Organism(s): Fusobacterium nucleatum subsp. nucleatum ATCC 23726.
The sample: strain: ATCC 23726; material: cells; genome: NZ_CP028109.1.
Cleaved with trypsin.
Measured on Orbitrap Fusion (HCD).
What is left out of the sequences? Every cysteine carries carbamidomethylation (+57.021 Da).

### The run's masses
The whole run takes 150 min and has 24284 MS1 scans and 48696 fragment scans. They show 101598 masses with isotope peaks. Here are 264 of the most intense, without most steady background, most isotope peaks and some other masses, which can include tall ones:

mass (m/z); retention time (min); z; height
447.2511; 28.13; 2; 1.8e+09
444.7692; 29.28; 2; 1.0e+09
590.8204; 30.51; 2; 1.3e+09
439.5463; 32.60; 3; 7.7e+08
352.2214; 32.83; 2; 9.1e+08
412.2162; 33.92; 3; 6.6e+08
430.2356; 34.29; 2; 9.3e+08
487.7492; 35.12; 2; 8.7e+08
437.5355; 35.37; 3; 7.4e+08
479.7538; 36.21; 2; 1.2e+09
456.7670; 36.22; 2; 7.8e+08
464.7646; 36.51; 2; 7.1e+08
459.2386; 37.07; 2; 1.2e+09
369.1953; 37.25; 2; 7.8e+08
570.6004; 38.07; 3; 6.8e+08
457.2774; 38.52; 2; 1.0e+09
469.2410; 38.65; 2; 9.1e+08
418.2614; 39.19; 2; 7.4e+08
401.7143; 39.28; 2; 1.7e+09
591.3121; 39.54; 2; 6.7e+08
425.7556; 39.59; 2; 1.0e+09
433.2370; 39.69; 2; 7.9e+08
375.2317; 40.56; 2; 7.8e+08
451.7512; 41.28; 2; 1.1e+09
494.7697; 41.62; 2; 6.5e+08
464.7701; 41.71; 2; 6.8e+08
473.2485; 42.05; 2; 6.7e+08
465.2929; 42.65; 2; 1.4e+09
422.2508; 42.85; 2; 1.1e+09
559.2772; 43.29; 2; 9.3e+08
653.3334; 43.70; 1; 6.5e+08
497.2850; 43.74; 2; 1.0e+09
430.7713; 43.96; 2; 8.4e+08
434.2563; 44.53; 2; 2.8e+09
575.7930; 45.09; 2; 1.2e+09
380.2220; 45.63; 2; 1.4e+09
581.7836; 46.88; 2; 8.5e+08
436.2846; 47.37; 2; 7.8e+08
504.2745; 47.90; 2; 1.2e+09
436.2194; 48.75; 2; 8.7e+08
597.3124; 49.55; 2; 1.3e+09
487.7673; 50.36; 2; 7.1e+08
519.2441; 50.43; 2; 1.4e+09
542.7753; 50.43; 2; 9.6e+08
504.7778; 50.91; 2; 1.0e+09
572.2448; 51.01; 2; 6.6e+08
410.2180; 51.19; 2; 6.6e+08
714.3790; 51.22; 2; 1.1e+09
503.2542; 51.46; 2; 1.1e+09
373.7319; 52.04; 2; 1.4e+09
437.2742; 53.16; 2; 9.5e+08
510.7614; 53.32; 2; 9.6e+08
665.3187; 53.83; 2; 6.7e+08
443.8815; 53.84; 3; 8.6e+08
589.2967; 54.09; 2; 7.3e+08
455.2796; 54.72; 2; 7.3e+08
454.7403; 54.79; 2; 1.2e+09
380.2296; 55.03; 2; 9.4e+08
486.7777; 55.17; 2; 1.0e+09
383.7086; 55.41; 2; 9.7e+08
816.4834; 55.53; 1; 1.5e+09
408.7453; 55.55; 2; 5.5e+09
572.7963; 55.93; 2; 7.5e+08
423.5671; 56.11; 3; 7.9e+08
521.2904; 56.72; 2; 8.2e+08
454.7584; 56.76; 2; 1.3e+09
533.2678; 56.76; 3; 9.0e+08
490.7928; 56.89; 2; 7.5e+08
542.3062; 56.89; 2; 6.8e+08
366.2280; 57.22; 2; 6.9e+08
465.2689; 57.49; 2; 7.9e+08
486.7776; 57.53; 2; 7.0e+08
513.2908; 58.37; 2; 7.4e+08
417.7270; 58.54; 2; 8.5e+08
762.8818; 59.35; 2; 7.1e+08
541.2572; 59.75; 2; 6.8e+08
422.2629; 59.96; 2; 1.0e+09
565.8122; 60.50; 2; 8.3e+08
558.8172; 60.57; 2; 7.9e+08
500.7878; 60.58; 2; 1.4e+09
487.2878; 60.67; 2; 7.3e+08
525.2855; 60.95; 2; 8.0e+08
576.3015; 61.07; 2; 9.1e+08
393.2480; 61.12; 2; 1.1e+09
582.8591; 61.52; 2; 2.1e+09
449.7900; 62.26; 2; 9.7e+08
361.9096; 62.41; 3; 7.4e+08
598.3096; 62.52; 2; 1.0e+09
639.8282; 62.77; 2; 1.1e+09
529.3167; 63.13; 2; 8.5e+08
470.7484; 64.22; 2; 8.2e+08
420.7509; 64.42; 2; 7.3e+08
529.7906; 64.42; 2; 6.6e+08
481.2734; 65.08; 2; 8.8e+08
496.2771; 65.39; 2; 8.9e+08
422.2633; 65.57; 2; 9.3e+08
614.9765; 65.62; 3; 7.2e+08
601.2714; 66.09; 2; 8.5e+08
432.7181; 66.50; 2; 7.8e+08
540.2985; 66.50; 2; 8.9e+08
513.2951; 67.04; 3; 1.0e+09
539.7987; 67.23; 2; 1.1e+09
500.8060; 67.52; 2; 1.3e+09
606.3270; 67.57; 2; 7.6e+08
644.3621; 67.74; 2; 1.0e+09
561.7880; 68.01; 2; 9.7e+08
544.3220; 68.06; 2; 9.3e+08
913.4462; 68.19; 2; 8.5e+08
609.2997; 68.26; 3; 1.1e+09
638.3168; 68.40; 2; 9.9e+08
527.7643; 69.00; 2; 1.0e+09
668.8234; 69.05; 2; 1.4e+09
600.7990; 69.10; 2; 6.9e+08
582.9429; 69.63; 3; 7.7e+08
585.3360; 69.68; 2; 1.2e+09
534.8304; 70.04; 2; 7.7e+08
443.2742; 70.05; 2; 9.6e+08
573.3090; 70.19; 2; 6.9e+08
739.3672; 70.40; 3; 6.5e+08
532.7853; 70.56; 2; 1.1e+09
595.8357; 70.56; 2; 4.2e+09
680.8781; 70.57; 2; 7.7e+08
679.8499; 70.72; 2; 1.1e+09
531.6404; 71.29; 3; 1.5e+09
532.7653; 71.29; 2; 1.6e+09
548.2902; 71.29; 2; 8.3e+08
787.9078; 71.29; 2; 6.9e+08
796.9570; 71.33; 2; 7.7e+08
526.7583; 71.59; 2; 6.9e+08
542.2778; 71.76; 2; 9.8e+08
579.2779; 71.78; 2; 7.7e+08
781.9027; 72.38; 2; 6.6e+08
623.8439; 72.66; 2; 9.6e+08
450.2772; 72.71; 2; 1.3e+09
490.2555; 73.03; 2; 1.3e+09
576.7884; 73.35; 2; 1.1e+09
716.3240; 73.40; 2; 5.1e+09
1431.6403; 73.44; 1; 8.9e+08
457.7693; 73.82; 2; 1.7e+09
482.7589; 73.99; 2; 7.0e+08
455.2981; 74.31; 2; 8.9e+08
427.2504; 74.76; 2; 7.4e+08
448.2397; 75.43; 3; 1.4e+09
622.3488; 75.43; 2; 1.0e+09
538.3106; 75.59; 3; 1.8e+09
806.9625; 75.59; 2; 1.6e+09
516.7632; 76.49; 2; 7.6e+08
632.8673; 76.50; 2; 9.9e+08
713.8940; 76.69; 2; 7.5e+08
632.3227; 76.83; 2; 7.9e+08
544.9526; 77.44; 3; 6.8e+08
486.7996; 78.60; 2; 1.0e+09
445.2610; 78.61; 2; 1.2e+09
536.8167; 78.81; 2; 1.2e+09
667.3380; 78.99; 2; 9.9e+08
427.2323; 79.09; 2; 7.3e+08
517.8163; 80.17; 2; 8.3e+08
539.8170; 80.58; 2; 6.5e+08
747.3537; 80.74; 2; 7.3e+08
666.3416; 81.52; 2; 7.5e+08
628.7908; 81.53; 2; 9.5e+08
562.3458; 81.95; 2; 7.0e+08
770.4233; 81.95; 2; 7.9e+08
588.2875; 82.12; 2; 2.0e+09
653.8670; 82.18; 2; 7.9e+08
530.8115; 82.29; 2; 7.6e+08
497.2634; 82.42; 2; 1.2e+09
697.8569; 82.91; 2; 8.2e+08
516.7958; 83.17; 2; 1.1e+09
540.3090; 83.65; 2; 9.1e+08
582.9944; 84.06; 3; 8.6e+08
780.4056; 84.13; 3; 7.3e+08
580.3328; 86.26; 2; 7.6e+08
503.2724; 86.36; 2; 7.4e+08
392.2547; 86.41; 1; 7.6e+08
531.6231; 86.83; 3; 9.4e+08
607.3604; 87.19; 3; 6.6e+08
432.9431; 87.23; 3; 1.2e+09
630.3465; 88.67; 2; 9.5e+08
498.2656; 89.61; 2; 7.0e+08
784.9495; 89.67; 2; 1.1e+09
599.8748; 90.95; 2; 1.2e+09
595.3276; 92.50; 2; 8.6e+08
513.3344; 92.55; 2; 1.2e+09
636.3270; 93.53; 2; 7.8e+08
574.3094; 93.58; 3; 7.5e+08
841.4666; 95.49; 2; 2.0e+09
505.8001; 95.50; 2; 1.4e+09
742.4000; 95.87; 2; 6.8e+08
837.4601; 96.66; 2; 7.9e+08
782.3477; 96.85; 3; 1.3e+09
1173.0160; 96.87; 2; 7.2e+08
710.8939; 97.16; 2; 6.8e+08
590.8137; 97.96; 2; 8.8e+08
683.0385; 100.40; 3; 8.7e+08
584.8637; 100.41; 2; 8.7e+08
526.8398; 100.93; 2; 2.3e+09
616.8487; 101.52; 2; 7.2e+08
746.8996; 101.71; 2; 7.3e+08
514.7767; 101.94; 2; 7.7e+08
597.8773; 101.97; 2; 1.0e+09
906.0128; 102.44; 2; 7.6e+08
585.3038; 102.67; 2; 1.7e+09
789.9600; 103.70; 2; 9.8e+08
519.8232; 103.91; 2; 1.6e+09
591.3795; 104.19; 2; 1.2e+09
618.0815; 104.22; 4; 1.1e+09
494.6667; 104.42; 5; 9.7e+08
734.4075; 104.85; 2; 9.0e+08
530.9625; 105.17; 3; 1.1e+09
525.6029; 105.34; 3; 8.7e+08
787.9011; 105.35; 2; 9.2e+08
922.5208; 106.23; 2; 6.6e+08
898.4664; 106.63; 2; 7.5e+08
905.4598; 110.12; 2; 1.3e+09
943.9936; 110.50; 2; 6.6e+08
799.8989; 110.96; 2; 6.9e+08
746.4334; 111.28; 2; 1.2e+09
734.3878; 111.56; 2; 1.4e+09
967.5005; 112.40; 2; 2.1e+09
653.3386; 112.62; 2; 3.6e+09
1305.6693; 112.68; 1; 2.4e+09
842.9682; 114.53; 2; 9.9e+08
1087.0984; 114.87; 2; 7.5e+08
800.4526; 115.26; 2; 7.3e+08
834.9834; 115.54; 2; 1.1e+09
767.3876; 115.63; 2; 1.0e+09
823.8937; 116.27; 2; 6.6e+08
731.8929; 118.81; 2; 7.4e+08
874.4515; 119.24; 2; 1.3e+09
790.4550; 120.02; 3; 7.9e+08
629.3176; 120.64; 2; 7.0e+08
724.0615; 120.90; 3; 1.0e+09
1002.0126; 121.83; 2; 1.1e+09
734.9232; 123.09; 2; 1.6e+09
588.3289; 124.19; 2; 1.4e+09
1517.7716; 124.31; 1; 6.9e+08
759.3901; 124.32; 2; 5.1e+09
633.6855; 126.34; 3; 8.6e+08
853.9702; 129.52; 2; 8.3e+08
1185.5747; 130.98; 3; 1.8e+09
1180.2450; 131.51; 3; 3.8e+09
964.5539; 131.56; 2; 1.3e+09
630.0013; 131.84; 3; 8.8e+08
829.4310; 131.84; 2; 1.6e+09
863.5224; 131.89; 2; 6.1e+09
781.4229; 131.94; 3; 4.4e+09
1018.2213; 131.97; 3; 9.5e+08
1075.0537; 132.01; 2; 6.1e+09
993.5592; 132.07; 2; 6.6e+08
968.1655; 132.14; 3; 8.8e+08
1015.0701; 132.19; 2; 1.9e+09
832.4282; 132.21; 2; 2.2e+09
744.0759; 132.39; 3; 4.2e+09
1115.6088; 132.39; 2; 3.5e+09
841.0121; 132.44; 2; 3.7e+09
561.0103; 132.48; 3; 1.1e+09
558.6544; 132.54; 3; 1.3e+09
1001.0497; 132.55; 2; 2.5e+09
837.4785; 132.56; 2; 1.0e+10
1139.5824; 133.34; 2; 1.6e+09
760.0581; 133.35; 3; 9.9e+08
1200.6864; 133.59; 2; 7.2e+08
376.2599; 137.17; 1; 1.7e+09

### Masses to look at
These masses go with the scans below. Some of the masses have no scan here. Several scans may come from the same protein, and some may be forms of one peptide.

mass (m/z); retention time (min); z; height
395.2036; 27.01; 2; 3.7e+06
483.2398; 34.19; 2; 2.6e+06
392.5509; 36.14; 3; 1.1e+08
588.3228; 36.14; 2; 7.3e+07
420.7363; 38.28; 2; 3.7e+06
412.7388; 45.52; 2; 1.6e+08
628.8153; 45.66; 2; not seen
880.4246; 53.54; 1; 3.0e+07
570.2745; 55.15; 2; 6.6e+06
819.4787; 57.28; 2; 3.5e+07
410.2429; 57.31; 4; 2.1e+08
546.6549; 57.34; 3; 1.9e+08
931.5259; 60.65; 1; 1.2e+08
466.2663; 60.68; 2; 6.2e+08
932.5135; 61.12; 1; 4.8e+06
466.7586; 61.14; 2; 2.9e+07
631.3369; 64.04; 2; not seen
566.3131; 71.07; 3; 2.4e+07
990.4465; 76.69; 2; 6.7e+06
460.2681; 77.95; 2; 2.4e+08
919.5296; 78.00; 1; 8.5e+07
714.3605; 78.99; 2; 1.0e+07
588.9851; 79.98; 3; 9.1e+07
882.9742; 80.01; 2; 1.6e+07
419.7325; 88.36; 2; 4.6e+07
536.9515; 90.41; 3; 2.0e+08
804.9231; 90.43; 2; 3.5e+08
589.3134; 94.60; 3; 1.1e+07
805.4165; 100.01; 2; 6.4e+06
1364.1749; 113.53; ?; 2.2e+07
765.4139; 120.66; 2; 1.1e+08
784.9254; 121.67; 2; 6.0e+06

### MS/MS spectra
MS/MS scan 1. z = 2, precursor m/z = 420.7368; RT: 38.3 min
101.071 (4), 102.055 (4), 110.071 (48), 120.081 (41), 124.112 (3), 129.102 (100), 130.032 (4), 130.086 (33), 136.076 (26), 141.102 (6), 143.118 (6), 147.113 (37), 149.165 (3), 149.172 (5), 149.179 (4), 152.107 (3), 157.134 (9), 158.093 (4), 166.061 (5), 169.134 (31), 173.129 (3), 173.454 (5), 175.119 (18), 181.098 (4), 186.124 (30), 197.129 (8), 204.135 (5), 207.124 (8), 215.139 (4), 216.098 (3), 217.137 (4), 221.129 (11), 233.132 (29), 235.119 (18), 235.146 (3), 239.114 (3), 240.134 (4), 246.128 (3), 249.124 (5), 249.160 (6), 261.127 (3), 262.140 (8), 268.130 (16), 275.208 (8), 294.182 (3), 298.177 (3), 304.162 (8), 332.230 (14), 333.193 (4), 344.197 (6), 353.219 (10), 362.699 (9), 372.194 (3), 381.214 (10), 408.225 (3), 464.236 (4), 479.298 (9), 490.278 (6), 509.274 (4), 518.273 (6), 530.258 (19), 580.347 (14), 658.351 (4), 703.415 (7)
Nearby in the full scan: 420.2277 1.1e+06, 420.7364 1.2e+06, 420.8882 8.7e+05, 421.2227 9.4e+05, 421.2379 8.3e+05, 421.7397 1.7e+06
What each peak is: 147.113 [y1], 275.208 [y2], 332.230 [y3], 479.298 [y4], 580.347 [y5], 261.127 [b2], 129.102 [y1-H2O], 130.086 [y1-NH3], 197.129 [b2-CH4SO], 298.177 [b3-CH4SO], 233.132 [a2], 333.193 [int(FGK)], 120.081 [imm. F]
Potential peptides:
1. M(ox)ITFGKK - secure
Source protein: Large ribosomal subunit protein bL17 (rplQ, Q8RE45)

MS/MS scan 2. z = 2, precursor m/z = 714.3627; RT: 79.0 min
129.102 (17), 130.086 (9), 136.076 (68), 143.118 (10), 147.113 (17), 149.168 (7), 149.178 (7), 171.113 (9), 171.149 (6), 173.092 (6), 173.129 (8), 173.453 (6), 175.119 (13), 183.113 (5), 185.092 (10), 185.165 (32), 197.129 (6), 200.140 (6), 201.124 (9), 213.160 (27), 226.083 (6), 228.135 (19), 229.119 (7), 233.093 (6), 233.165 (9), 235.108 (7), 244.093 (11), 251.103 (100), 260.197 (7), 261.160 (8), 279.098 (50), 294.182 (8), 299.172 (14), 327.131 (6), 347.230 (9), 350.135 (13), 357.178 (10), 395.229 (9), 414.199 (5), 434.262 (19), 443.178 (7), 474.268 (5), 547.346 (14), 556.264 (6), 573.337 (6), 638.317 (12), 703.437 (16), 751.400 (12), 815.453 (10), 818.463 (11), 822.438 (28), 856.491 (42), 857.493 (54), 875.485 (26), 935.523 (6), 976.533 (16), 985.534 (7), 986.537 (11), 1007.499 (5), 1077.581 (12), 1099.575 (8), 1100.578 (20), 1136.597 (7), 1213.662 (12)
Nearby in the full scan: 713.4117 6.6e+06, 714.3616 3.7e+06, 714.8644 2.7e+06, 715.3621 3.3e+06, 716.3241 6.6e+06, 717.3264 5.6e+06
What each peak is: 147.113 [y1], 294.182 [y2], 395.229 [y3], 638.317 [y5], 751.400 [y6], 822.438 [y7], 935.523 [y8], 1136.597 [y10], 129.102 [y1-H2O], 130.086 [y1-NH3], 136.076 [imm. Y]
Potential peptides:
1. GAYSNIALNETFK - secure
Source protein: 16S rRNA (cytosine(967)-C(5))-methyltransferase (sun, D5RA81)
Apparently also in the isolation window: DYATTGDGVLSSLK (2+, m/z 713.86): 260.197 [y2], 279.098 [b2], 347.230 [y3], 350.135 [b3], 434.262 [y4], 547.346 [y5], 703.437 [y7], 818.463 [y8], 875.485 [y9], 976.533 [y10], 1077.581 [y11]

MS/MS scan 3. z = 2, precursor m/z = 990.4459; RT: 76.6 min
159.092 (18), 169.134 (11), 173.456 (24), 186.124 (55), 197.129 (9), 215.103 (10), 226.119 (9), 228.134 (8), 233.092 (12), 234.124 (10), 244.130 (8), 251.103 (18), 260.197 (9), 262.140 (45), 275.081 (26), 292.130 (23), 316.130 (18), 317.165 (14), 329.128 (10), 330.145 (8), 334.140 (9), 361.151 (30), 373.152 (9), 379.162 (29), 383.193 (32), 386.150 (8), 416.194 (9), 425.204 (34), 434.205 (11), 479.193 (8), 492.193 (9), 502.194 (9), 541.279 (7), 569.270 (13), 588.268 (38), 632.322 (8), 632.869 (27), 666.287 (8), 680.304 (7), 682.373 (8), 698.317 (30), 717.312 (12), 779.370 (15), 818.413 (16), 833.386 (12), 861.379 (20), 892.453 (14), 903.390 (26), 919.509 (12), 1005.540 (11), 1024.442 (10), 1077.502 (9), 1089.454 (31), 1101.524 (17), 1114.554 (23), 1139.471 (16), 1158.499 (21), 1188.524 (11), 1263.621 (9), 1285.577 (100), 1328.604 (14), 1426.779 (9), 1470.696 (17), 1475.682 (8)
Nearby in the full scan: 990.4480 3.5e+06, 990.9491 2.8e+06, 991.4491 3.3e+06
What each peak is: 262.140 [y2], 425.204 [y3], 588.268 [y4], 717.312 [y5], 903.390 [y6], 1089.454 [y8], 1188.524 [y9], 1285.577 [y10], 1470.696 [y12], 292.130 [b3], 379.162 [b4], 1077.502 [b11], 244.130 [y2-H2O], 361.151 [b4-H2O], 492.193 [b5-H2O], 317.165 [int(MGK)], 373.152 [int(GEW)], 383.193 [int(PVGE)], 479.193 [int(WEY)], 502.194 [int(GEWE)], 569.270 [int(PVGEW)], 698.317 [int(PVGEWE)], 159.092 [imm. W]
Potential peptides:
1. GAYSMGKPVGEWEYYDK - secure
Source protein: MORN repeat protein (HMPREF0397_0244, D5RAK9)

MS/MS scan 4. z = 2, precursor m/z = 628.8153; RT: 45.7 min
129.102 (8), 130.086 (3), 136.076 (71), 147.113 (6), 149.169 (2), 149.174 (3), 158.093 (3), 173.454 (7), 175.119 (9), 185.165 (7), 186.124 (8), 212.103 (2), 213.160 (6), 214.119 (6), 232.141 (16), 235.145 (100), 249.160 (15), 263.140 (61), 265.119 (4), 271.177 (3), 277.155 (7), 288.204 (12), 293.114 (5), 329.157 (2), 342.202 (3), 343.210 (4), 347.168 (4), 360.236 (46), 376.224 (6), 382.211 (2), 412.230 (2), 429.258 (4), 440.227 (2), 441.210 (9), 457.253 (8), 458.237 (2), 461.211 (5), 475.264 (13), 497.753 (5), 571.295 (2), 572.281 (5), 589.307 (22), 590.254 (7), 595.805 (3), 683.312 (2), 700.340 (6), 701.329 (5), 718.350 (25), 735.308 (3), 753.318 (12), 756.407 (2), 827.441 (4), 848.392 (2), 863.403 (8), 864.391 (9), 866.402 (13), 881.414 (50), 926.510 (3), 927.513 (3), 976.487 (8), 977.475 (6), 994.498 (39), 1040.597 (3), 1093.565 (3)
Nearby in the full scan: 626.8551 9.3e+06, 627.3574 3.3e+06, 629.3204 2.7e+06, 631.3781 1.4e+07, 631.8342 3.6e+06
What each peak is: 147.113 [y1], 360.236 [y3], 475.264 [y4], 589.307 [y5], 718.350 [y6], 881.414 [y7], 441.210 [y7^2], 994.498 [y8], 497.753 [y8^2], 1093.565 [y9], 263.140 [b2], 376.224 [b3], 129.102 [y1-H2O], 130.086 [y1-NH3], 343.210 [y3-NH3], 457.253 [y4-H2O], 458.237 [y4-NH3], 572.281 [y5-NH3], 700.340 [y6-H2O], 701.329 [y6-NH3], 863.403 [y7-H2O], 864.391 [y7-NH3], 976.487 [y8-H2O], 977.475 [y8-NH3], 235.145 [a2], 185.165 [int(VI-CO)], 213.160 [int(VI)], 249.160 [int(IY-CO)], 265.119 [int(YE-CO)], 277.155 [int(IY)], 293.114 [int(YE)], 329.157 [int(N(deam)GR)], 136.076 [imm. Y]
Potential peptides:
1. YVIYENN(deam)GRK - secure
Source protein: MORN repeat protein (HMPREF0397_0244, D5RAK9)

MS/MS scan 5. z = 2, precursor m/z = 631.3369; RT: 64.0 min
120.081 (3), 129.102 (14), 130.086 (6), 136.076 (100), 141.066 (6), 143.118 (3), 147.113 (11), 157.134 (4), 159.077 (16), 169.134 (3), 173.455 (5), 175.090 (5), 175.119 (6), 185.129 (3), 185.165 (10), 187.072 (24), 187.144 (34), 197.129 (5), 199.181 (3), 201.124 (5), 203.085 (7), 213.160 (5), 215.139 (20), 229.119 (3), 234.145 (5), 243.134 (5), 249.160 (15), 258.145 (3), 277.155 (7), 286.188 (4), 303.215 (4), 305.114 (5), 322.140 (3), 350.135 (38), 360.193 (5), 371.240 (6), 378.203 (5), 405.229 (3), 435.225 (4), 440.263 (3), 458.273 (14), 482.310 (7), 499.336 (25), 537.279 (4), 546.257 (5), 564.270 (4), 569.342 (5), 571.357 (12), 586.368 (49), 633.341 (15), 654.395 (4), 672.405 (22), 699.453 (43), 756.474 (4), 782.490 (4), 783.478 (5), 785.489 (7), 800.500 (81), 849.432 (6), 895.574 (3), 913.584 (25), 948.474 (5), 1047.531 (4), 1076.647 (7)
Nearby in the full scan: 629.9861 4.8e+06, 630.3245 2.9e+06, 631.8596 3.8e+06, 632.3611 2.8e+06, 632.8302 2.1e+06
What each peak is: -
Potential peptides: unknown

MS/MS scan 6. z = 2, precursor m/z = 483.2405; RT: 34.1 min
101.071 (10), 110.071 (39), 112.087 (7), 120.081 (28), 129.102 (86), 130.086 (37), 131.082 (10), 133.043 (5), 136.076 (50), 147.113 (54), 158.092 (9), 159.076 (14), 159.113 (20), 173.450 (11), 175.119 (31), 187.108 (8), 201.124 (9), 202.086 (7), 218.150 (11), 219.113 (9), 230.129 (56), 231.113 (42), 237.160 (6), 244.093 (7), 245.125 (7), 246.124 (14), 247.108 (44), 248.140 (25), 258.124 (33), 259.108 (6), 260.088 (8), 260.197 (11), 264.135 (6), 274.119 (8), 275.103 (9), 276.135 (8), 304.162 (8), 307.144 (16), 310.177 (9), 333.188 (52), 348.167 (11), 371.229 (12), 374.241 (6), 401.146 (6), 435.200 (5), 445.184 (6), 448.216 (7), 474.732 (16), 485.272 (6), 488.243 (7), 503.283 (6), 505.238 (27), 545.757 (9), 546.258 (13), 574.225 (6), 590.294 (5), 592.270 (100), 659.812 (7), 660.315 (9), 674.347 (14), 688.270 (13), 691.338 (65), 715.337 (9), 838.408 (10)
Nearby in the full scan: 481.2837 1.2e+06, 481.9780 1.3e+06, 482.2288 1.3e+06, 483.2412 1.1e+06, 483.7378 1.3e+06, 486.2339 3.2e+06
What each peak is: 147.113 [y1], 260.197 [y2], 374.241 [y3], 503.283 [y4], 674.347 [y6], 129.102 [y1-H2O], 130.086 [y1-NH3], 485.272 [y4-H2O], 274.119 [b2-H2O], 275.103 [b2-NH3], 445.184 [b4-H2O], 574.225 [b5-H2O], 688.270 [b6-H2O], 101.071 [a1], 264.135 [a2], 136.076 [imm. Y]
Potential peptides:
1. QYGNENLK - secure
Source protein: 16S rRNA (cytosine(967)-C(5))-methyltransferase (sun, D5RA81)
Apparently also in the isolation window: QFVSGDASR (2+, m/z 483.74): 175.119 [y1], 276.135 [b2], 333.188 [y3], 448.216 [y4], 505.238 [y5], 592.270 [y6], 691.338 [y7], 838.408 [y8]

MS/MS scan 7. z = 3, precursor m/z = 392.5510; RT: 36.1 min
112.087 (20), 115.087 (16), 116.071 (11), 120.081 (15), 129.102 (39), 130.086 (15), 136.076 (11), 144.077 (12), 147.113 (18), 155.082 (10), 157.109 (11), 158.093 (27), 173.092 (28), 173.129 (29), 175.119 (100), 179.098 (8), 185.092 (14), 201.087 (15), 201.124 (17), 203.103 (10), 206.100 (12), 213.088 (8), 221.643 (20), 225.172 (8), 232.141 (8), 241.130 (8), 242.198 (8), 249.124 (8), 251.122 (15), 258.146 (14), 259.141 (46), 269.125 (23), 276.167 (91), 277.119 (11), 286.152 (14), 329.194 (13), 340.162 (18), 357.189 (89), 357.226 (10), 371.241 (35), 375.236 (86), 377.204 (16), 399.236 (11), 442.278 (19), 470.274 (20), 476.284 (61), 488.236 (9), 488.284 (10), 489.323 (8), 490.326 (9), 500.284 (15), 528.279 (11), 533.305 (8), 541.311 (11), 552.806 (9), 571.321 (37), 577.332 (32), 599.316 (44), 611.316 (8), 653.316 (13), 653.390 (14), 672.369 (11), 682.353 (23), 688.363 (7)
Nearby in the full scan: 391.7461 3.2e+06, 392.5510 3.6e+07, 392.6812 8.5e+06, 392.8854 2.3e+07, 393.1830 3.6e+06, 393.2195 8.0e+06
What each peak is: 175.119 [y1], 276.167 [y2], 375.236 [y3], 476.284 [y4], 577.332 [y5], 488.284 [y8^2], 552.806 [y9^2], 201.087 [b2], 357.189 [b3], 179.098 [b3^2], 470.274 [b4], 599.316 [b5], 157.109 [y1-H2O], 158.093 [y1-NH3], 259.141 [y2-NH3], 357.226 [y3-H2O], 688.363 [y6-H2O], 340.162 [b3-NH3], 682.353 [b6-H2O], 173.092 [a2], 329.194 [a3], 442.278 [a4], 571.321 [a5], 173.129 [int(TV-CO)], 185.092 [int(TT-H2O)], 201.124 [int(TV)], 203.103 [int(TT)], 286.152 [int(ER)], 399.236 [int(ERI)], 500.284 [int(RIET)], 528.279 [int(ERIE)], 112.087 [imm. R-NH3]
Potential peptides:
1. AERIETTVTR - secure
Source protein: Large ribosomal subunit protein bL17 (rplQ, Q8RE45)

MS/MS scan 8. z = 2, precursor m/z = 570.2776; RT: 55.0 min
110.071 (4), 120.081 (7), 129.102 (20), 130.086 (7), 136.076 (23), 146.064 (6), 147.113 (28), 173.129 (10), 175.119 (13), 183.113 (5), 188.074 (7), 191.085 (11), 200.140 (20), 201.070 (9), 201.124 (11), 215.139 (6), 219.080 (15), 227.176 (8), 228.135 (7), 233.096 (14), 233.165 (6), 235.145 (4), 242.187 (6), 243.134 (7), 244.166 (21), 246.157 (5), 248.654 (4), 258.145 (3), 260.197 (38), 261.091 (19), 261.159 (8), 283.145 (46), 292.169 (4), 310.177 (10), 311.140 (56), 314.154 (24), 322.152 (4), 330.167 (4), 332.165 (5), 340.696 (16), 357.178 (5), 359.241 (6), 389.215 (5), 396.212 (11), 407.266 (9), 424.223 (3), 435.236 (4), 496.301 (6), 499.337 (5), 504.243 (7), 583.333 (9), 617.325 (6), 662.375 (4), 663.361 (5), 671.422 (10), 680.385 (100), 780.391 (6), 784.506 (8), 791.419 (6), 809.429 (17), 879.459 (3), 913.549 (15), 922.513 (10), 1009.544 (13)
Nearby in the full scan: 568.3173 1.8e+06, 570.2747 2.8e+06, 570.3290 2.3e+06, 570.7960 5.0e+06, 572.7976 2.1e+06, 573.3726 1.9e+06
What each peak is: 147.113 [y1], 389.215 [y3], 504.243 [y4], 617.325 [y5], 780.391 [y6], 879.459 [y7], 261.091 [b2], 129.102 [y1-H2O], 130.086 [y1-NH3], 258.145 [y2-NH3], 233.096 [a2], 332.165 [a3], 136.076 [imm. Y]
Potential peptides:
1. MEVYIDNQK - probable
Source protein: Chemotaxis protein (HMPREF0397_0413, D5RB28)

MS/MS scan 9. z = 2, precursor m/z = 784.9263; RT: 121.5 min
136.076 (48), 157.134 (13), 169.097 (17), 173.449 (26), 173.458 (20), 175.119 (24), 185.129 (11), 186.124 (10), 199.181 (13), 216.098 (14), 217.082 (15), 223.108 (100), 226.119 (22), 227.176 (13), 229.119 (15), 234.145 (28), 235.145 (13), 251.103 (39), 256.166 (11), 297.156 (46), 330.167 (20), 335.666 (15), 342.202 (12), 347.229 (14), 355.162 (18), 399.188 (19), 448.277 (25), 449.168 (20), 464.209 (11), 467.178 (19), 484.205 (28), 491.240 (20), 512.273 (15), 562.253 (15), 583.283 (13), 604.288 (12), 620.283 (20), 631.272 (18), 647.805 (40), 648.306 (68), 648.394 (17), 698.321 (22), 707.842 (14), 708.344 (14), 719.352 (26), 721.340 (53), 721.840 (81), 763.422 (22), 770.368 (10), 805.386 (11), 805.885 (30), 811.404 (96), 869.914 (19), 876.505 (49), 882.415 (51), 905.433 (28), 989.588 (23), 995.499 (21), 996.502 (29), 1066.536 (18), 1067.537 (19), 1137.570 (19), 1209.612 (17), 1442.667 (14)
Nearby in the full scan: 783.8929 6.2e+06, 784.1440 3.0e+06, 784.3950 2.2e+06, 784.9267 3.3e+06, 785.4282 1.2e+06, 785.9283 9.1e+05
What each peak is: 234.145 [y2], 347.229 [y3], 448.277 [y4], 648.394 [y6], 763.422 [y7], 876.505 [y8], 989.588 [y9], 251.103 [b2], 467.178 [b4], 449.168 [b4-H2O], 562.253 [b5-H2O], 223.108 [a2], 330.167 [int(TDL)], 342.202 [int(DLI)], 136.076 [imm. Y]
Potential peptides:
1. SYTDLILDSLTLSK - uncertain
2. SYTDLILDSLTISK - uncertain
Leucine and isoleucine cannot be told apart here.
Source protein: Chemotaxis protein (HMPREF0397_0413, D5RB28)

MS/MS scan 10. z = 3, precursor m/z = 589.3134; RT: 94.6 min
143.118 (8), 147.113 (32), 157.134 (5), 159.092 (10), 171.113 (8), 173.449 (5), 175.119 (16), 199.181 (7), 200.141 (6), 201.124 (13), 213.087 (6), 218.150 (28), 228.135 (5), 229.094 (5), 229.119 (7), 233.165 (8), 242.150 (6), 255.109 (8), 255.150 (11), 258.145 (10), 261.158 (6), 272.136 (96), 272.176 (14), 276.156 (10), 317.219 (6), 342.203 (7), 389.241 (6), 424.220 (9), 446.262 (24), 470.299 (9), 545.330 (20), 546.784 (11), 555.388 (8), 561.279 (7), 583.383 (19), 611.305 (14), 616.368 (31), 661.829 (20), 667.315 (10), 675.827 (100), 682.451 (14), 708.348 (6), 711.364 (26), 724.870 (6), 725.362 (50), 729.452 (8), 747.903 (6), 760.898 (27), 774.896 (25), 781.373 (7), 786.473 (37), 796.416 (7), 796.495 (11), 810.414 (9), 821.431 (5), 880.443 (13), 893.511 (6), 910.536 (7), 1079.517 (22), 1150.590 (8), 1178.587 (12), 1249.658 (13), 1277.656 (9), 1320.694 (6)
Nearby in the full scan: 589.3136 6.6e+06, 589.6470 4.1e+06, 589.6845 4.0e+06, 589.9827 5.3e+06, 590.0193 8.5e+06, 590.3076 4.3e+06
What each peak is: 147.113 [y1], 218.150 [y2], 317.219 [y3], 545.330 [y5], 747.903 [y13^2], 272.136 [b2], 561.279 [b5], 708.348 [b6], 821.431 [b7], 546.784 [b9^2], 611.305 [b10^2], 675.827 [b11^2], 725.362 [b12^2], 774.896 [b13^2], 810.414 [b14^2], 200.141 [y2-H2O], 201.124 [y2-NH3], 796.416 [y14-H2O^2], 255.109 [b2-NH3], 667.315 [b11-NH3^2], 143.118 [int(VA-CO)], 171.113 [int(VA)], 229.119 [int(EV)], 233.165 [int(FL-CO)], 261.158 [int(FL)]
Potential peptides:
1. RN(deam)AFAFLRDEEVVAK - probable
Source protein: Large ribosomal subunit protein bL17 (rplQ, Q8RE45)

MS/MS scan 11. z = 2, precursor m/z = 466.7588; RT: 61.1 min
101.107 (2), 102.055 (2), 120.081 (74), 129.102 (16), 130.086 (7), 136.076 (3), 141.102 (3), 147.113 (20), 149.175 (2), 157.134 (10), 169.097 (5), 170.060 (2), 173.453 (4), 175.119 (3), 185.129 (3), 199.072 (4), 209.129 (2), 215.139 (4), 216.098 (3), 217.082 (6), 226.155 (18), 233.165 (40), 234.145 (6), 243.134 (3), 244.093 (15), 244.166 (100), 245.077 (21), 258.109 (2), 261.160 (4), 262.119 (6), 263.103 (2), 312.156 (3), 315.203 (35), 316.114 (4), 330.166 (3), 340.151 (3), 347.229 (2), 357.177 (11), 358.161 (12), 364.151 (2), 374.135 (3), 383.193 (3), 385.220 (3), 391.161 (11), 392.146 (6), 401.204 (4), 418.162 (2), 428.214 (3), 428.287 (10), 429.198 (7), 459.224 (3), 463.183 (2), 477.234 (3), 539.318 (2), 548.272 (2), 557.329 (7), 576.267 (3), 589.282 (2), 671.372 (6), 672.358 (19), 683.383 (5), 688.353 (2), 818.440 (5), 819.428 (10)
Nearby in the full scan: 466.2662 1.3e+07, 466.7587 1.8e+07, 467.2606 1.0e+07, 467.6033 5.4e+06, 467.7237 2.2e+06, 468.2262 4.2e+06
What each peak is: 147.113 [y1], 244.166 [y2], 315.203 [y3], 428.287 [y4], 557.329 [y5], 672.358 [y6], 819.428 [y7], 261.160 [b2], 129.102 [y1-H2O], 130.086 [y1-NH3], 226.155 [y2-H2O], 539.318 [y5-H2O], 233.165 [a2], 141.102 [int(AP-CO)], 157.134 [int(IA-CO)], 169.097 [int(AP)], 185.129 [int(IA)], 215.139 [int(EI-CO)], 217.082 [int(N(deam)E-CO)], 243.134 [int(EI)], 245.077 [int(N(deam)E)], 263.103 [int(FN(deam))], 340.151 [int(N(deam)EI-H2O)], 358.161 [int(N(deam)EI)], 374.135 [int(FN(deam)E-H2O)], 392.146 [int(FN(deam)E)], 429.198 [int(N(deam)EIA)], 101.107 [imm. K], 102.055 [imm. E], 120.081 [imm. F]
Potential peptides:
1. IFN(deam)EIAPK - secure
Source protein: Large ribosomal subunit protein bL17 (rplQ, Q8RE45)

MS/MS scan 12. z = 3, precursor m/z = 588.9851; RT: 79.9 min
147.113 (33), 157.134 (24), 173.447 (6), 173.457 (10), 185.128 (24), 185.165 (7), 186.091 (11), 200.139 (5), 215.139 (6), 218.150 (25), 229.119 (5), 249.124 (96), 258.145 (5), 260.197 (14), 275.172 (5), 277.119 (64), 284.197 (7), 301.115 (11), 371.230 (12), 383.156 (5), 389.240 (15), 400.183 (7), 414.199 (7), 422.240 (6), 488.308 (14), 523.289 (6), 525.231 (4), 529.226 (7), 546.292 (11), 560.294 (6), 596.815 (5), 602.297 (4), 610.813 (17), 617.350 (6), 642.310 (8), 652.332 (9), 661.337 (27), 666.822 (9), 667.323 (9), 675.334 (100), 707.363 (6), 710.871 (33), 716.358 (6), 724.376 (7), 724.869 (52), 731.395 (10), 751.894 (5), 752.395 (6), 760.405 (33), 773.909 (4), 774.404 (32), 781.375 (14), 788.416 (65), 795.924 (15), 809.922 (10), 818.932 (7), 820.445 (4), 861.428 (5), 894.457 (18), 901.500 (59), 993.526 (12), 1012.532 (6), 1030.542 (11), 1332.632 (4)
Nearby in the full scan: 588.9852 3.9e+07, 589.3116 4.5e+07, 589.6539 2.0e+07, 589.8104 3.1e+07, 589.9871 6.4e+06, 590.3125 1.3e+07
Relative to scan 10, this peptide measures about 0.98 Da lighter. The peaks in common include that scan's y1 and y2. Moved by the same mass, divided by the ion's charge: scan 10's b5 to 560.294, b6 to 707.363, b7 to 820.445, b9^2 to 546.292, b10^2 to 610.813.
What each peak is: 147.113 [y1], 218.150 [y2], 560.294 [b5], 707.363 [b6], 820.445 [b7], 546.292 [b9^2], 610.813 [b10^2], 675.334 [b11^2], 724.869 [b12^2], 774.404 [b13^2], 809.922 [b14^2], 200.139 [y2-H2O], 795.924 [y14-H2O^2], 602.297 [b10-NH3^2], 1332.632 [b11-NH3], 666.822 [b11-NH3^2], 716.358 [b12-NH3^2], 667.323 [b11-NH3^2+i]
Potential peptides:
1. RNAFAFLRDEEVVAK - secure
Source protein: Large ribosomal subunit protein bL17 (rplQ, Q8RE45)
Apparently also in the isolation window: FEIGNEVELK (2+, m/z 589.31): 260.197 [y2], 277.119 [b2], 389.240 [y3], 488.308 [y4], 617.350 [y5], 731.395 [y6], 788.416 [y7], 901.500 [y8], 1030.542 [y9]

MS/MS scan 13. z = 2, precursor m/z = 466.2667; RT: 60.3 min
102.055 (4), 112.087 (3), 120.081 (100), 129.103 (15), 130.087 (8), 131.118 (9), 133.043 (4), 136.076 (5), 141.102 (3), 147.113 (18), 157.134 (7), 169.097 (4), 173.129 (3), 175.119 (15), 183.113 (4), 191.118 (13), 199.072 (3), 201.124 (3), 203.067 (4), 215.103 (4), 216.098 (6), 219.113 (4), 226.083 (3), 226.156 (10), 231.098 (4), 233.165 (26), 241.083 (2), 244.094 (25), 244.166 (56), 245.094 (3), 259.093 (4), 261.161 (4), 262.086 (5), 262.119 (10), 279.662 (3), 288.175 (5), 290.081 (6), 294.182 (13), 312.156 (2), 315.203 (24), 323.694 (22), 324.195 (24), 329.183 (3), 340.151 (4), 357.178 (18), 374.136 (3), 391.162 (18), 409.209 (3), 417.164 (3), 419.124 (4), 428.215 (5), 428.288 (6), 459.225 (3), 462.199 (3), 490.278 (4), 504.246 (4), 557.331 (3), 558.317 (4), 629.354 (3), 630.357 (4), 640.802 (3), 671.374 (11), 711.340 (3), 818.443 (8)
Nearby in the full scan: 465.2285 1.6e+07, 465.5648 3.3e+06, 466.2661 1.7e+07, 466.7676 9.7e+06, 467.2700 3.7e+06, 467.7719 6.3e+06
Compared with scan 11, this peptide measures about 0.98 Da lighter. Recurring here: scan 11's b2, y1, y2, y3, y4 and y5. Shifted by that mass: that scan's y6 to 671.374, y7 to 818.443.
What each peak is: 147.113 [y1], 244.166 [y2], 315.203 [y3], 428.288 [y4], 557.331 [y5], 671.374 [y6], 818.443 [y7], 261.161 [b2], 504.246 [b4], 129.103 [y1-H2O], 130.087 [y1-NH3], 226.156 [y2-H2O], 233.165 [a2], 141.102 [int(AP-CO)], 169.097 [int(AP)], 216.098 [int(NE-CO)], 226.083 [int(NE-H2O)], 244.094 [int(NE)], 262.119 [int(FN)], 357.178 [int(NEI)], 391.162 [int(FNE)], 428.215 [int(NEIA)], 102.055 [imm. E], 120.081 [imm. F]
Potential peptides:
1. IFNEIAPK - secure
Source protein: Large ribosomal subunit protein bL17 (rplQ, Q8RE45)

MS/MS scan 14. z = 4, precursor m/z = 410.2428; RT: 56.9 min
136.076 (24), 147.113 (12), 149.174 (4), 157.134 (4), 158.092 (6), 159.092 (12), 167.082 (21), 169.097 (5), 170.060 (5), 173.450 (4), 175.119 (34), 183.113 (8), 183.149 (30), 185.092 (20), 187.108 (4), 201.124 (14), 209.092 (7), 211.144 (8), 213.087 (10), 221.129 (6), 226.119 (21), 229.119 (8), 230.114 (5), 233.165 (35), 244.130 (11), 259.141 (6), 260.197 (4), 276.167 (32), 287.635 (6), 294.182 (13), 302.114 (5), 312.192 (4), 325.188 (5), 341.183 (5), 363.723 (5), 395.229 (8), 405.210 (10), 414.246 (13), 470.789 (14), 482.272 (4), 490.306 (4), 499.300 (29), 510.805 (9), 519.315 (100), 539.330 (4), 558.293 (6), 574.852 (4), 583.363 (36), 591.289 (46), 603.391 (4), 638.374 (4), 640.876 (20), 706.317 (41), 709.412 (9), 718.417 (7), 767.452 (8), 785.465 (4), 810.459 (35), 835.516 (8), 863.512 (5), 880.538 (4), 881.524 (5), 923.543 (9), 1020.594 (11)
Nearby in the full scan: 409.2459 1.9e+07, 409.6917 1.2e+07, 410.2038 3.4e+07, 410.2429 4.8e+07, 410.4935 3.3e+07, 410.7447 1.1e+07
What each peak is: 175.119 [y1], 499.300 [y5], 363.723 [y7^2], 414.246 [y8^2], 470.789 [y9^2], 519.315 [y10^2], 583.363 [y11^2], 640.876 [y12^2], 158.092 [y1-NH3], 482.272 [y5-NH3], 638.374 [y6-NH3], 709.412 [y7-NH3], 810.459 [y8-NH3], 923.543 [y9-NH3], 1020.594 [y10-NH3], 510.805 [y10-NH3^2], 574.852 [y11-NH3^2], 341.183 [b6-NH3^2], 233.165 [a2], 169.097 [int(PA)], 183.149 [int(PI-CO)], 185.092 [int(PD-CO)], 211.144 [int(PI)], 213.087 [int(PD)], 226.119 [int(PAG)], 244.130 [int(DK)], 294.182 [int(PIT-H2O)], 312.192 [int(PIT)], 325.188 [int(PAGV)], 539.330 [int(PITAR)]
Potential peptides:
1. IFPDKPITARPAGVR - secure
Source protein: Large ribosomal subunit protein uL16 (rplP, Q8RIG2)

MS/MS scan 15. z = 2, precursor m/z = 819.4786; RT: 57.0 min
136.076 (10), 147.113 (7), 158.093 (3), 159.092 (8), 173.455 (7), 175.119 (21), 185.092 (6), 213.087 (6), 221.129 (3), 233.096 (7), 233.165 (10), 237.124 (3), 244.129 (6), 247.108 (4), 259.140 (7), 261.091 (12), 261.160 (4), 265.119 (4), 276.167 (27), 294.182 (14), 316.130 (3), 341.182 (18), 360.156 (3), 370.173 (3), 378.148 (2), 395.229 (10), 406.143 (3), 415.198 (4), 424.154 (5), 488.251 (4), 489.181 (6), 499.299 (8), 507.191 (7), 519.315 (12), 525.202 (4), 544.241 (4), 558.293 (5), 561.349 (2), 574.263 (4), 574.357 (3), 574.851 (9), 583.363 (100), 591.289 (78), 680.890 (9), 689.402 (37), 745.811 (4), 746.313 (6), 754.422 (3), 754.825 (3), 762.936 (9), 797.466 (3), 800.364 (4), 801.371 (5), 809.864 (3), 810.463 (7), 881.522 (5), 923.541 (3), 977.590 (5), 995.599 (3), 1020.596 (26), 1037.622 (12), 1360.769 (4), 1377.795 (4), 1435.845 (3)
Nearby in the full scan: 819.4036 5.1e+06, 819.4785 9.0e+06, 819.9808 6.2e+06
The same neutral mass as scan 14, in a different charge state and at about the same time. The peaks in common include that scan's y1, y5, y10^2 and y11^2.
What each peak is: 175.119 [y1], 499.299 [y5], 1037.622 [y10], 519.315 [y10^2], 583.363 [y11^2], 1377.795 [y13], 689.402 [y13^2], 762.936 [y14^2], 261.160 [b2], 158.093 [y1-NH3], 923.541 [y9-NH3], 1020.596 [y10-NH3], 574.357 [y11-H2O^2], 574.851 [y11-NH3^2], 1360.769 [y13-NH3], 680.890 [y13-NH3^2], 754.422 [y14-NH3^2], 233.165 [a2], 185.092 [int(PD-CO)], 213.087 [int(PD)], 244.129 [int(DK)], 341.182 [int(PDK)], 360.156 [int(FPD)], 488.251 [int(FPDK)]
Potential peptides:
1. IFPDKPITARPAGVR - probable
Source protein: Large ribosomal subunit protein uL16 (rplP, Q8RIG2)

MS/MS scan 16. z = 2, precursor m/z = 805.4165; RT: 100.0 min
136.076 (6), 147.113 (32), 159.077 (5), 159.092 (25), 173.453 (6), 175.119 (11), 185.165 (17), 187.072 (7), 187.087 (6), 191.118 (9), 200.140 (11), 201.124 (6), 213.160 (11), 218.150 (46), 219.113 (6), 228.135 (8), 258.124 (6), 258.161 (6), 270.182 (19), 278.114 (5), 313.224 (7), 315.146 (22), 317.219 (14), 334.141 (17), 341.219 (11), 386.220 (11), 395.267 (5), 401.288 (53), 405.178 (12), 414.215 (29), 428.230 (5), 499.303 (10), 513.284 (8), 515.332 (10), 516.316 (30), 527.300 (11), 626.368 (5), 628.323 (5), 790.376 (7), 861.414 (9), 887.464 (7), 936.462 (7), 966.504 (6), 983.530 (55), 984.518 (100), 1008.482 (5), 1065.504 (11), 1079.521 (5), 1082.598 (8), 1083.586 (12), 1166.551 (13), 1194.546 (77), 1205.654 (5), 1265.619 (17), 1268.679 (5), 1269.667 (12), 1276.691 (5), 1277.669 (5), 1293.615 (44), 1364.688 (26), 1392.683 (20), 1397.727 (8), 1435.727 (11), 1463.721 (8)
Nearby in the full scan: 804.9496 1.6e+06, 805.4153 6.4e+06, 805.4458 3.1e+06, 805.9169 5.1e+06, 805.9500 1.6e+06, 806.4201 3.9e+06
Against scan 10, the neutral mass is about 156.10 Da lighter. Shared peaks include scan 10's y1, y2 and y3. Shifted by that mass: that scan's b5 to 405.178 (b4 here).
What each peak is: 147.113 [y1], 218.150 [y2], 317.219 [y3], 1205.654 [y10], 1276.691 [y11], 187.072 [b2], 334.141 [b3], 405.178 [b4], 936.462 [b8], 1065.504 [b9], 1194.546 [b10], 1293.615 [b11], 1392.683 [b12], 1463.721 [b13], 200.140 [y2-H2O], 201.124 [y2-NH3], 159.077 [a2], 1166.551 [a10], 1265.619 [a11], 1364.688 [a12], 1435.727 [a13], 270.182 [int(VVA)]
Potential peptides:
1. N(deam)AFAFLRDEEVVAK - secure
Source protein: Large ribosomal subunit protein bL17 (rplQ, Q8RE45)

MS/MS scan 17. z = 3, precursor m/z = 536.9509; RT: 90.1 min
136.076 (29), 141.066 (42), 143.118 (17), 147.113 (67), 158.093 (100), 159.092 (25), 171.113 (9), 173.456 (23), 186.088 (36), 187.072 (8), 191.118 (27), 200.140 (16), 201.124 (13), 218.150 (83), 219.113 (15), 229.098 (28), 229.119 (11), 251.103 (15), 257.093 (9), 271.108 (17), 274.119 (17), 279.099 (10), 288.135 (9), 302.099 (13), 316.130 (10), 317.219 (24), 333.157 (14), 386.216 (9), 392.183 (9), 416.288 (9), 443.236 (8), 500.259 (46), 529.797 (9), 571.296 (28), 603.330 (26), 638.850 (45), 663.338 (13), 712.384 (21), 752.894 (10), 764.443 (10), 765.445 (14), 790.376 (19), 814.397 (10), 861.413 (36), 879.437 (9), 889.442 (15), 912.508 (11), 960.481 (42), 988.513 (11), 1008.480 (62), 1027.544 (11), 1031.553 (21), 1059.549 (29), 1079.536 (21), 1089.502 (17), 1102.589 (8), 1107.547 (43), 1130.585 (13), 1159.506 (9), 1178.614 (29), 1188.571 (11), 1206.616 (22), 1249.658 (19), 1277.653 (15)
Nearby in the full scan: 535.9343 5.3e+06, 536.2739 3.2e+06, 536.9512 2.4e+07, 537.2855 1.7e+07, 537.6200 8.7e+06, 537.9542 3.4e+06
Compared with scan 16, this peptide measures about 0.99 Da lighter. Recurring here: scan 16's y1, y2 and y3. Shifted by that mass: scan 16's b2 to 186.088, b3 to 333.157.
What each peak is: 147.113 [y1], 218.150 [y2], 317.219 [y3], 416.288 [y4], 529.797 [y9^2], 603.330 [y10^2], 638.850 [y11^2], 712.384 [y12^2], 186.088 [b2], 333.157 [b3], 200.140 [y2-H2O], 201.124 [y2-NH3], 316.130 [b3-NH3], 158.093 [a2]
Potential peptides:
1. NAFAFLRDEEVVAK - secure
Source protein: Large ribosomal subunit protein bL17 (rplQ, Q8RE45)

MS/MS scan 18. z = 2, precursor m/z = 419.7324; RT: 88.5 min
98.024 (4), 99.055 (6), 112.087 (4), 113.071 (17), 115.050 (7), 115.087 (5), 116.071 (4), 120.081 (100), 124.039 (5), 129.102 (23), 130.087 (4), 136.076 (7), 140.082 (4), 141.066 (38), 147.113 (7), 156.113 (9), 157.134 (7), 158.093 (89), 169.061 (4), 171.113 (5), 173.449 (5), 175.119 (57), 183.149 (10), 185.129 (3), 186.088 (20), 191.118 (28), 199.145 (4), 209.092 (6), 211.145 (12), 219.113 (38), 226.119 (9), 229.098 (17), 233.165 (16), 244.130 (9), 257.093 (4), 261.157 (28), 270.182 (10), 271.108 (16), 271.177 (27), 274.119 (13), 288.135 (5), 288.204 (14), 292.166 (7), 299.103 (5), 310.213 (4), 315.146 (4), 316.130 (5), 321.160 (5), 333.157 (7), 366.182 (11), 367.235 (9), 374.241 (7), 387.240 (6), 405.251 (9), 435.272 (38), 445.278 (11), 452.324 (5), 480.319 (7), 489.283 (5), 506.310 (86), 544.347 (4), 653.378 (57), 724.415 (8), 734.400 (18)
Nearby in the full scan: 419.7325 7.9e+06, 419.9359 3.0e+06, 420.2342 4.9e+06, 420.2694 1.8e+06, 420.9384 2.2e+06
What each peak is: 175.119 [y1], 288.204 [y2], 435.272 [y3], 506.310 [y4], 653.378 [y5], 724.415 [y6], 186.088 [b2], 333.157 [b3], 271.177 [y2-NH3], 489.283 [y4-NH3], 169.061 [b2-NH3], 315.146 [b3-H2O], 316.130 [b3-NH3], 158.093 [a2], 191.118 [int(AF-CO)], 219.113 [int(AF)], 366.182 [int(FAF)], 112.087 [imm. R-NH3], 120.081 [imm. F]
Potential peptides:
1. NAFAFLR - secure
Source protein: Large ribosomal subunit protein bL17 (rplQ, Q8RE45)

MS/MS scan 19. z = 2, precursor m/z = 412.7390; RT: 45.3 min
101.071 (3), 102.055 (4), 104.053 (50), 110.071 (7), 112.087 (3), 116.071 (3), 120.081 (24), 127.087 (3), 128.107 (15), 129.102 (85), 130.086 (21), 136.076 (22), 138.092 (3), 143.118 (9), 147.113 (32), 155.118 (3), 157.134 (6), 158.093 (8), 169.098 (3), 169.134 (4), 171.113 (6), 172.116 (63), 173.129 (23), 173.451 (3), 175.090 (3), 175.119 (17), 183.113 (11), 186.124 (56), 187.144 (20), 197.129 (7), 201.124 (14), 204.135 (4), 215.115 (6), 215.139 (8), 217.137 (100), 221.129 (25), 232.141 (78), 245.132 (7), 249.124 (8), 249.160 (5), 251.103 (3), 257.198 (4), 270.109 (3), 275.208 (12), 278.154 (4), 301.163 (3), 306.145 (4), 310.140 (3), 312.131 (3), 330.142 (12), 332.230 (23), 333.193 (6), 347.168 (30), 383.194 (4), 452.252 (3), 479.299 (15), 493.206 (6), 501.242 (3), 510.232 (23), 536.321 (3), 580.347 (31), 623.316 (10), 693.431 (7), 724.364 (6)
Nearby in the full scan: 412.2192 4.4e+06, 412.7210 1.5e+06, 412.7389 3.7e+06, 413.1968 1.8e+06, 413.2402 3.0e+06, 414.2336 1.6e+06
Compared with scan 1, this peptide measures about 16.00 Da lighter. The peaks in common include that scan's y1, y2, y3, y4 and y5. Shifted by that mass: scan 1's b2 to 245.132.
What each peak is: 147.113 [y1], 275.208 [y2], 332.230 [y3], 479.299 [y4], 580.347 [y5], 693.431 [y6], 245.132 [b2], 129.102 [y1-H2O], 130.086 [y1-NH3], 257.198 [y2-H2O], 217.137 [a2], 306.145 [int(TFG)], 333.193 [int(FGK)], 104.053 [imm. M], 120.081 [imm. F]
Potential peptides:
1. MITFGKK - secure
Source protein: Large ribosomal subunit protein bL17 (rplQ, Q8RE45)
Apparently also in the isolation window: VTLYDGR (2+, m/z 412.22): 175.119 [y1], 201.124 [b2], 232.141 [y2], 347.168 [y3], 510.232 [y4], 623.316 [y5], 724.364 [y6]

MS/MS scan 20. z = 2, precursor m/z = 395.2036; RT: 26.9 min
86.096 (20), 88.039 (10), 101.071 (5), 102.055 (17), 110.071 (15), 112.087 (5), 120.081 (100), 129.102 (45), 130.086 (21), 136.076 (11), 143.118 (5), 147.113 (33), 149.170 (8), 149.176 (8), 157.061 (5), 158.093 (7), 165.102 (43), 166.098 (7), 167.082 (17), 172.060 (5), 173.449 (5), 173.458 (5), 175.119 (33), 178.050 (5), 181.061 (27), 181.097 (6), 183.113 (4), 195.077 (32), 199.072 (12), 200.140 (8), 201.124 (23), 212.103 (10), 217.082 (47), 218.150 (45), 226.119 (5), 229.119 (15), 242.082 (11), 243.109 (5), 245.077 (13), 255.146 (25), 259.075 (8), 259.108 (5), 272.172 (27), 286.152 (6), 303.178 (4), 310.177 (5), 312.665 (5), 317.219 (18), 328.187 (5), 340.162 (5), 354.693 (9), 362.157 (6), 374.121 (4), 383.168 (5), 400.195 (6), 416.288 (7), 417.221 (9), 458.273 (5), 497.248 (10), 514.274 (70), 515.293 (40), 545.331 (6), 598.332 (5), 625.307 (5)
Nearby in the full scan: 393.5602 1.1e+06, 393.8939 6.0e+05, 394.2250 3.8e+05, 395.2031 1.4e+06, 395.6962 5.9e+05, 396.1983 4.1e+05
Compared with scan 17, the neutral mass is about 819.44 Da lighter. Shared peaks include scan 17's y1, y2, y3 and y4.
What each peak is: 147.113 [y1], 218.150 [y2], 317.219 [y3], 416.288 [y4], 545.331 [y5], 245.077 [b2], 374.121 [b3], 129.102 [y1-H2O], 130.086 [y1-NH3], 200.140 [y2-H2O], 201.124 [y2-NH3], 88.039 [a1], 217.082 [a2], 310.177 [int(EVV-H2O)], 328.187 [int(EVV)], 102.055 [imm. E]
Potential peptides:
1. DEEVVAK - secure
Source protein: Large ribosomal subunit protein bL17 (rplQ, Q8RE45)

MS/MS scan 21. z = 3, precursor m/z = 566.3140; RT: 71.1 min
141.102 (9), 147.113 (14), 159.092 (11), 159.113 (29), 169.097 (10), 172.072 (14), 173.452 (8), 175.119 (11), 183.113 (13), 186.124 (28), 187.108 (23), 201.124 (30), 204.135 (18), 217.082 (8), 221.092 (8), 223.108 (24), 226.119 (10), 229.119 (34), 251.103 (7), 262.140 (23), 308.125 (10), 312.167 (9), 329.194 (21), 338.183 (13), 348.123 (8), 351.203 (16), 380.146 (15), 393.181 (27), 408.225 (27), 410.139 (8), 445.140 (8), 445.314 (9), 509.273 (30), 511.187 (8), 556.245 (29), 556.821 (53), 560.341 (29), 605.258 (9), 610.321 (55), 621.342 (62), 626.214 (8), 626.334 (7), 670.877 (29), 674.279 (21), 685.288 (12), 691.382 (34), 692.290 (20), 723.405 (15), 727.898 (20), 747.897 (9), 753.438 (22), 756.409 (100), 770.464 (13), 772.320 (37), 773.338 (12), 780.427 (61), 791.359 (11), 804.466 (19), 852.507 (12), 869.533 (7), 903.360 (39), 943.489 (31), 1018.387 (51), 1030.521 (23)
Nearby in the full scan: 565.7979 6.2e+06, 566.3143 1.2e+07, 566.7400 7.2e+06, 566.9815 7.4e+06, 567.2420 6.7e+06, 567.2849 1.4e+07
What each peak is: 175.119 [y1], 329.194 [y3], 770.464 [y7], 869.533 [y8], 556.821 [y10^2], 621.342 [y11^2], 670.877 [y12^2], 727.898 [y13^2], 756.409 [y14^2], 186.124 [b2], 312.167 [y3-NH3], 753.438 [y7-NH3], 852.507 [y8-NH3], 747.897 [y14-NH3^2], 169.097 [b2-NH3], 226.119 [b3-NH3], 159.092 [imm. W]
Potential peptides:
1. GKGNVEGWVSVVRPGR - secure
Source protein: Large ribosomal subunit protein uL16 (rplP, Q8RIG2)
Apparently also in the isolation window: VSYGITTGFGK (2+, m/z 565.30): 147.113 [y1], 187.108 [b2], 204.135 [y2], 351.203 [y3], 408.225 [y4], 509.273 [y5], 610.321 [y6], 723.405 [y7], 780.427 [y8], 943.489 [y9], 1030.521 [y10]

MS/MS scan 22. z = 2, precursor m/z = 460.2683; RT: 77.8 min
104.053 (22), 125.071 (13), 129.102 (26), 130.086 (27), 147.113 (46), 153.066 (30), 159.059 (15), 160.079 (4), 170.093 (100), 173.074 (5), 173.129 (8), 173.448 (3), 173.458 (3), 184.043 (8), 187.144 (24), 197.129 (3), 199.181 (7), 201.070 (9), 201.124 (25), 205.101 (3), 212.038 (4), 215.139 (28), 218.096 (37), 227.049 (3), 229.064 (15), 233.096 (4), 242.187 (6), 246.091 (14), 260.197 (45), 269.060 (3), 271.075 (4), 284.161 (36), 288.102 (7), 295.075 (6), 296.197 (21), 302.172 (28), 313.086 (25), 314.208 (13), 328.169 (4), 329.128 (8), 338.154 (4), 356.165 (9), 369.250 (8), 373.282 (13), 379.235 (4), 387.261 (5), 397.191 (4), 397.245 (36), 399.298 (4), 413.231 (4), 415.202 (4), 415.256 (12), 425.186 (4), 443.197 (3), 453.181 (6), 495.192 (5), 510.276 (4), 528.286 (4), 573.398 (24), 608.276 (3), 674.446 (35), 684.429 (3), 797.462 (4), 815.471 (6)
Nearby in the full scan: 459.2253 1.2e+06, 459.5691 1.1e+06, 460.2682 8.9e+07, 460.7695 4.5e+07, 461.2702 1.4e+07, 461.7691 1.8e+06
What each peak is: 147.113 [y1], 260.197 [y2], 373.282 [y3], 573.398 [y5], 674.446 [y6], 246.091 [b2], 129.102 [y1-H2O], 130.086 [y1-NH3], 242.187 [y2-H2O], 229.064 [b2-NH3], 329.128 [b3-H2O], 443.197 [b4-NH3], 218.096 [a2], 284.161 [int(TIS-H2O)], 296.197 [int(ISL-H2O)], 302.172 [int(TIS)], 314.208 [int(ISL)], 415.256 [int(TISL)], 104.053 [imm. M]
Potential peptides:
1. NMTISLIK - secure
Source protein: Large ribosomal subunit protein bL17 (rplQ, Q8RE45)

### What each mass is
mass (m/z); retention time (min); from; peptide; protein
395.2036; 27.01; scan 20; DEEVVAK; rplQ
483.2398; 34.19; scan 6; QYGNENLK; sun
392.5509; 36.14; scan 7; AERIETTVTR; rplQ
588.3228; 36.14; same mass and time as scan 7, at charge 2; AERIETTVTR; rplQ
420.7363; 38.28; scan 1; M(ox)ITFGKK; rplQ
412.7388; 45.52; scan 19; MITFGKK; rplQ
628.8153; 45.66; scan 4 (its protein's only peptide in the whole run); YVIYENN(deam)GRK; MORN repeat protein (D5RAK9) (rests on one peptide)
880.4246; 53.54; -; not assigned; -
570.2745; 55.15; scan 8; MEVYIDNQK; Chemotaxis protein (D5RB28)
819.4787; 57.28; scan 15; IFPDKPITARPAGVR; rplP
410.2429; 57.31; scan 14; IFPDKPITARPAGVR; rplP
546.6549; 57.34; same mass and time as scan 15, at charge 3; IFPDKPITARPAGVR; rplP
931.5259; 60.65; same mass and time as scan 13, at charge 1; IFNEIAPK; rplQ
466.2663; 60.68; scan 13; IFNEIAPK; rplQ
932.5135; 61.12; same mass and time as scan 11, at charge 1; IFN(deam)EIAPK; rplQ
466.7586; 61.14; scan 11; IFN(deam)EIAPK; rplQ
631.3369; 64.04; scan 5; not assigned; -
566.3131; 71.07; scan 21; GKGNVEGWVSVVRPGR; rplP
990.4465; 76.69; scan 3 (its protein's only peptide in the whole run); GAYSMGKPVGEWEYYDK; MORN repeat protein (D5RAK9) (rests on one peptide)
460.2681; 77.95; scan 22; NMTISLIK; rplQ
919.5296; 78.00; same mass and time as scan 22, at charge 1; NMTISLIK; rplQ
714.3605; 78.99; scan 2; GAYSNIALNETFK; sun
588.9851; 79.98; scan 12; RNAFAFLRDEEVVAK; rplQ
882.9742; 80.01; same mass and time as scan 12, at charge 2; RNAFAFLRDEEVVAK; rplQ
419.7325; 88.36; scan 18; NAFAFLR; rplQ
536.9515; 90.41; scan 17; NAFAFLRDEEVVAK; rplQ
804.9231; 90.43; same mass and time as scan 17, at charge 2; NAFAFLRDEEVVAK; rplQ
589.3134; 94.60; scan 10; RN(deam)AFAFLRDEEVVAK; rplQ
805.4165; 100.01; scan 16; N(deam)AFAFLRDEEVVAK; rplQ
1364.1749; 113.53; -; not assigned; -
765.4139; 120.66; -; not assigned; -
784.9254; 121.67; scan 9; SYTDLILDSLTLSK (I or L uncertain); Chemotaxis protein (D5RB28)

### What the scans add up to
- Scans 1, 7, 10, 11, 12, 13, 16, 17, 18, 19, 20 and 22: 8 peptides of Large ribosomal subunit protein bL17 (rplQ, Q8RE45). These scans cover residues 23-40, 51-57 and 64-86 of its 116 residues.
- Scans 2 and 6: 2 peptides of 16S rRNA (cytosine(967)-C(5))-methyltransferase (sun, D5RA81). These scans cover residues 17-29 and 153-160 of its 435 residues.
- Scans 3 and 4: 2 peptides of MORN repeat protein (HMPREF0397_0244, D5RAK9). These scans cover residues 92-101 and 129-145 of its 156 residues.
- Scans 8 and 9: 2 peptides of Chemotaxis protein (HMPREF0397_0413, D5RB28). These scans cover residues 1-9 and 69-82 of its 201 residues.
- Scans 14, 15 and 21: 2 peptides of Large ribosomal subunit protein uL16 (rplP, Q8RIG2). These scans cover residues 68-82 and 86-101 of its 143 residues.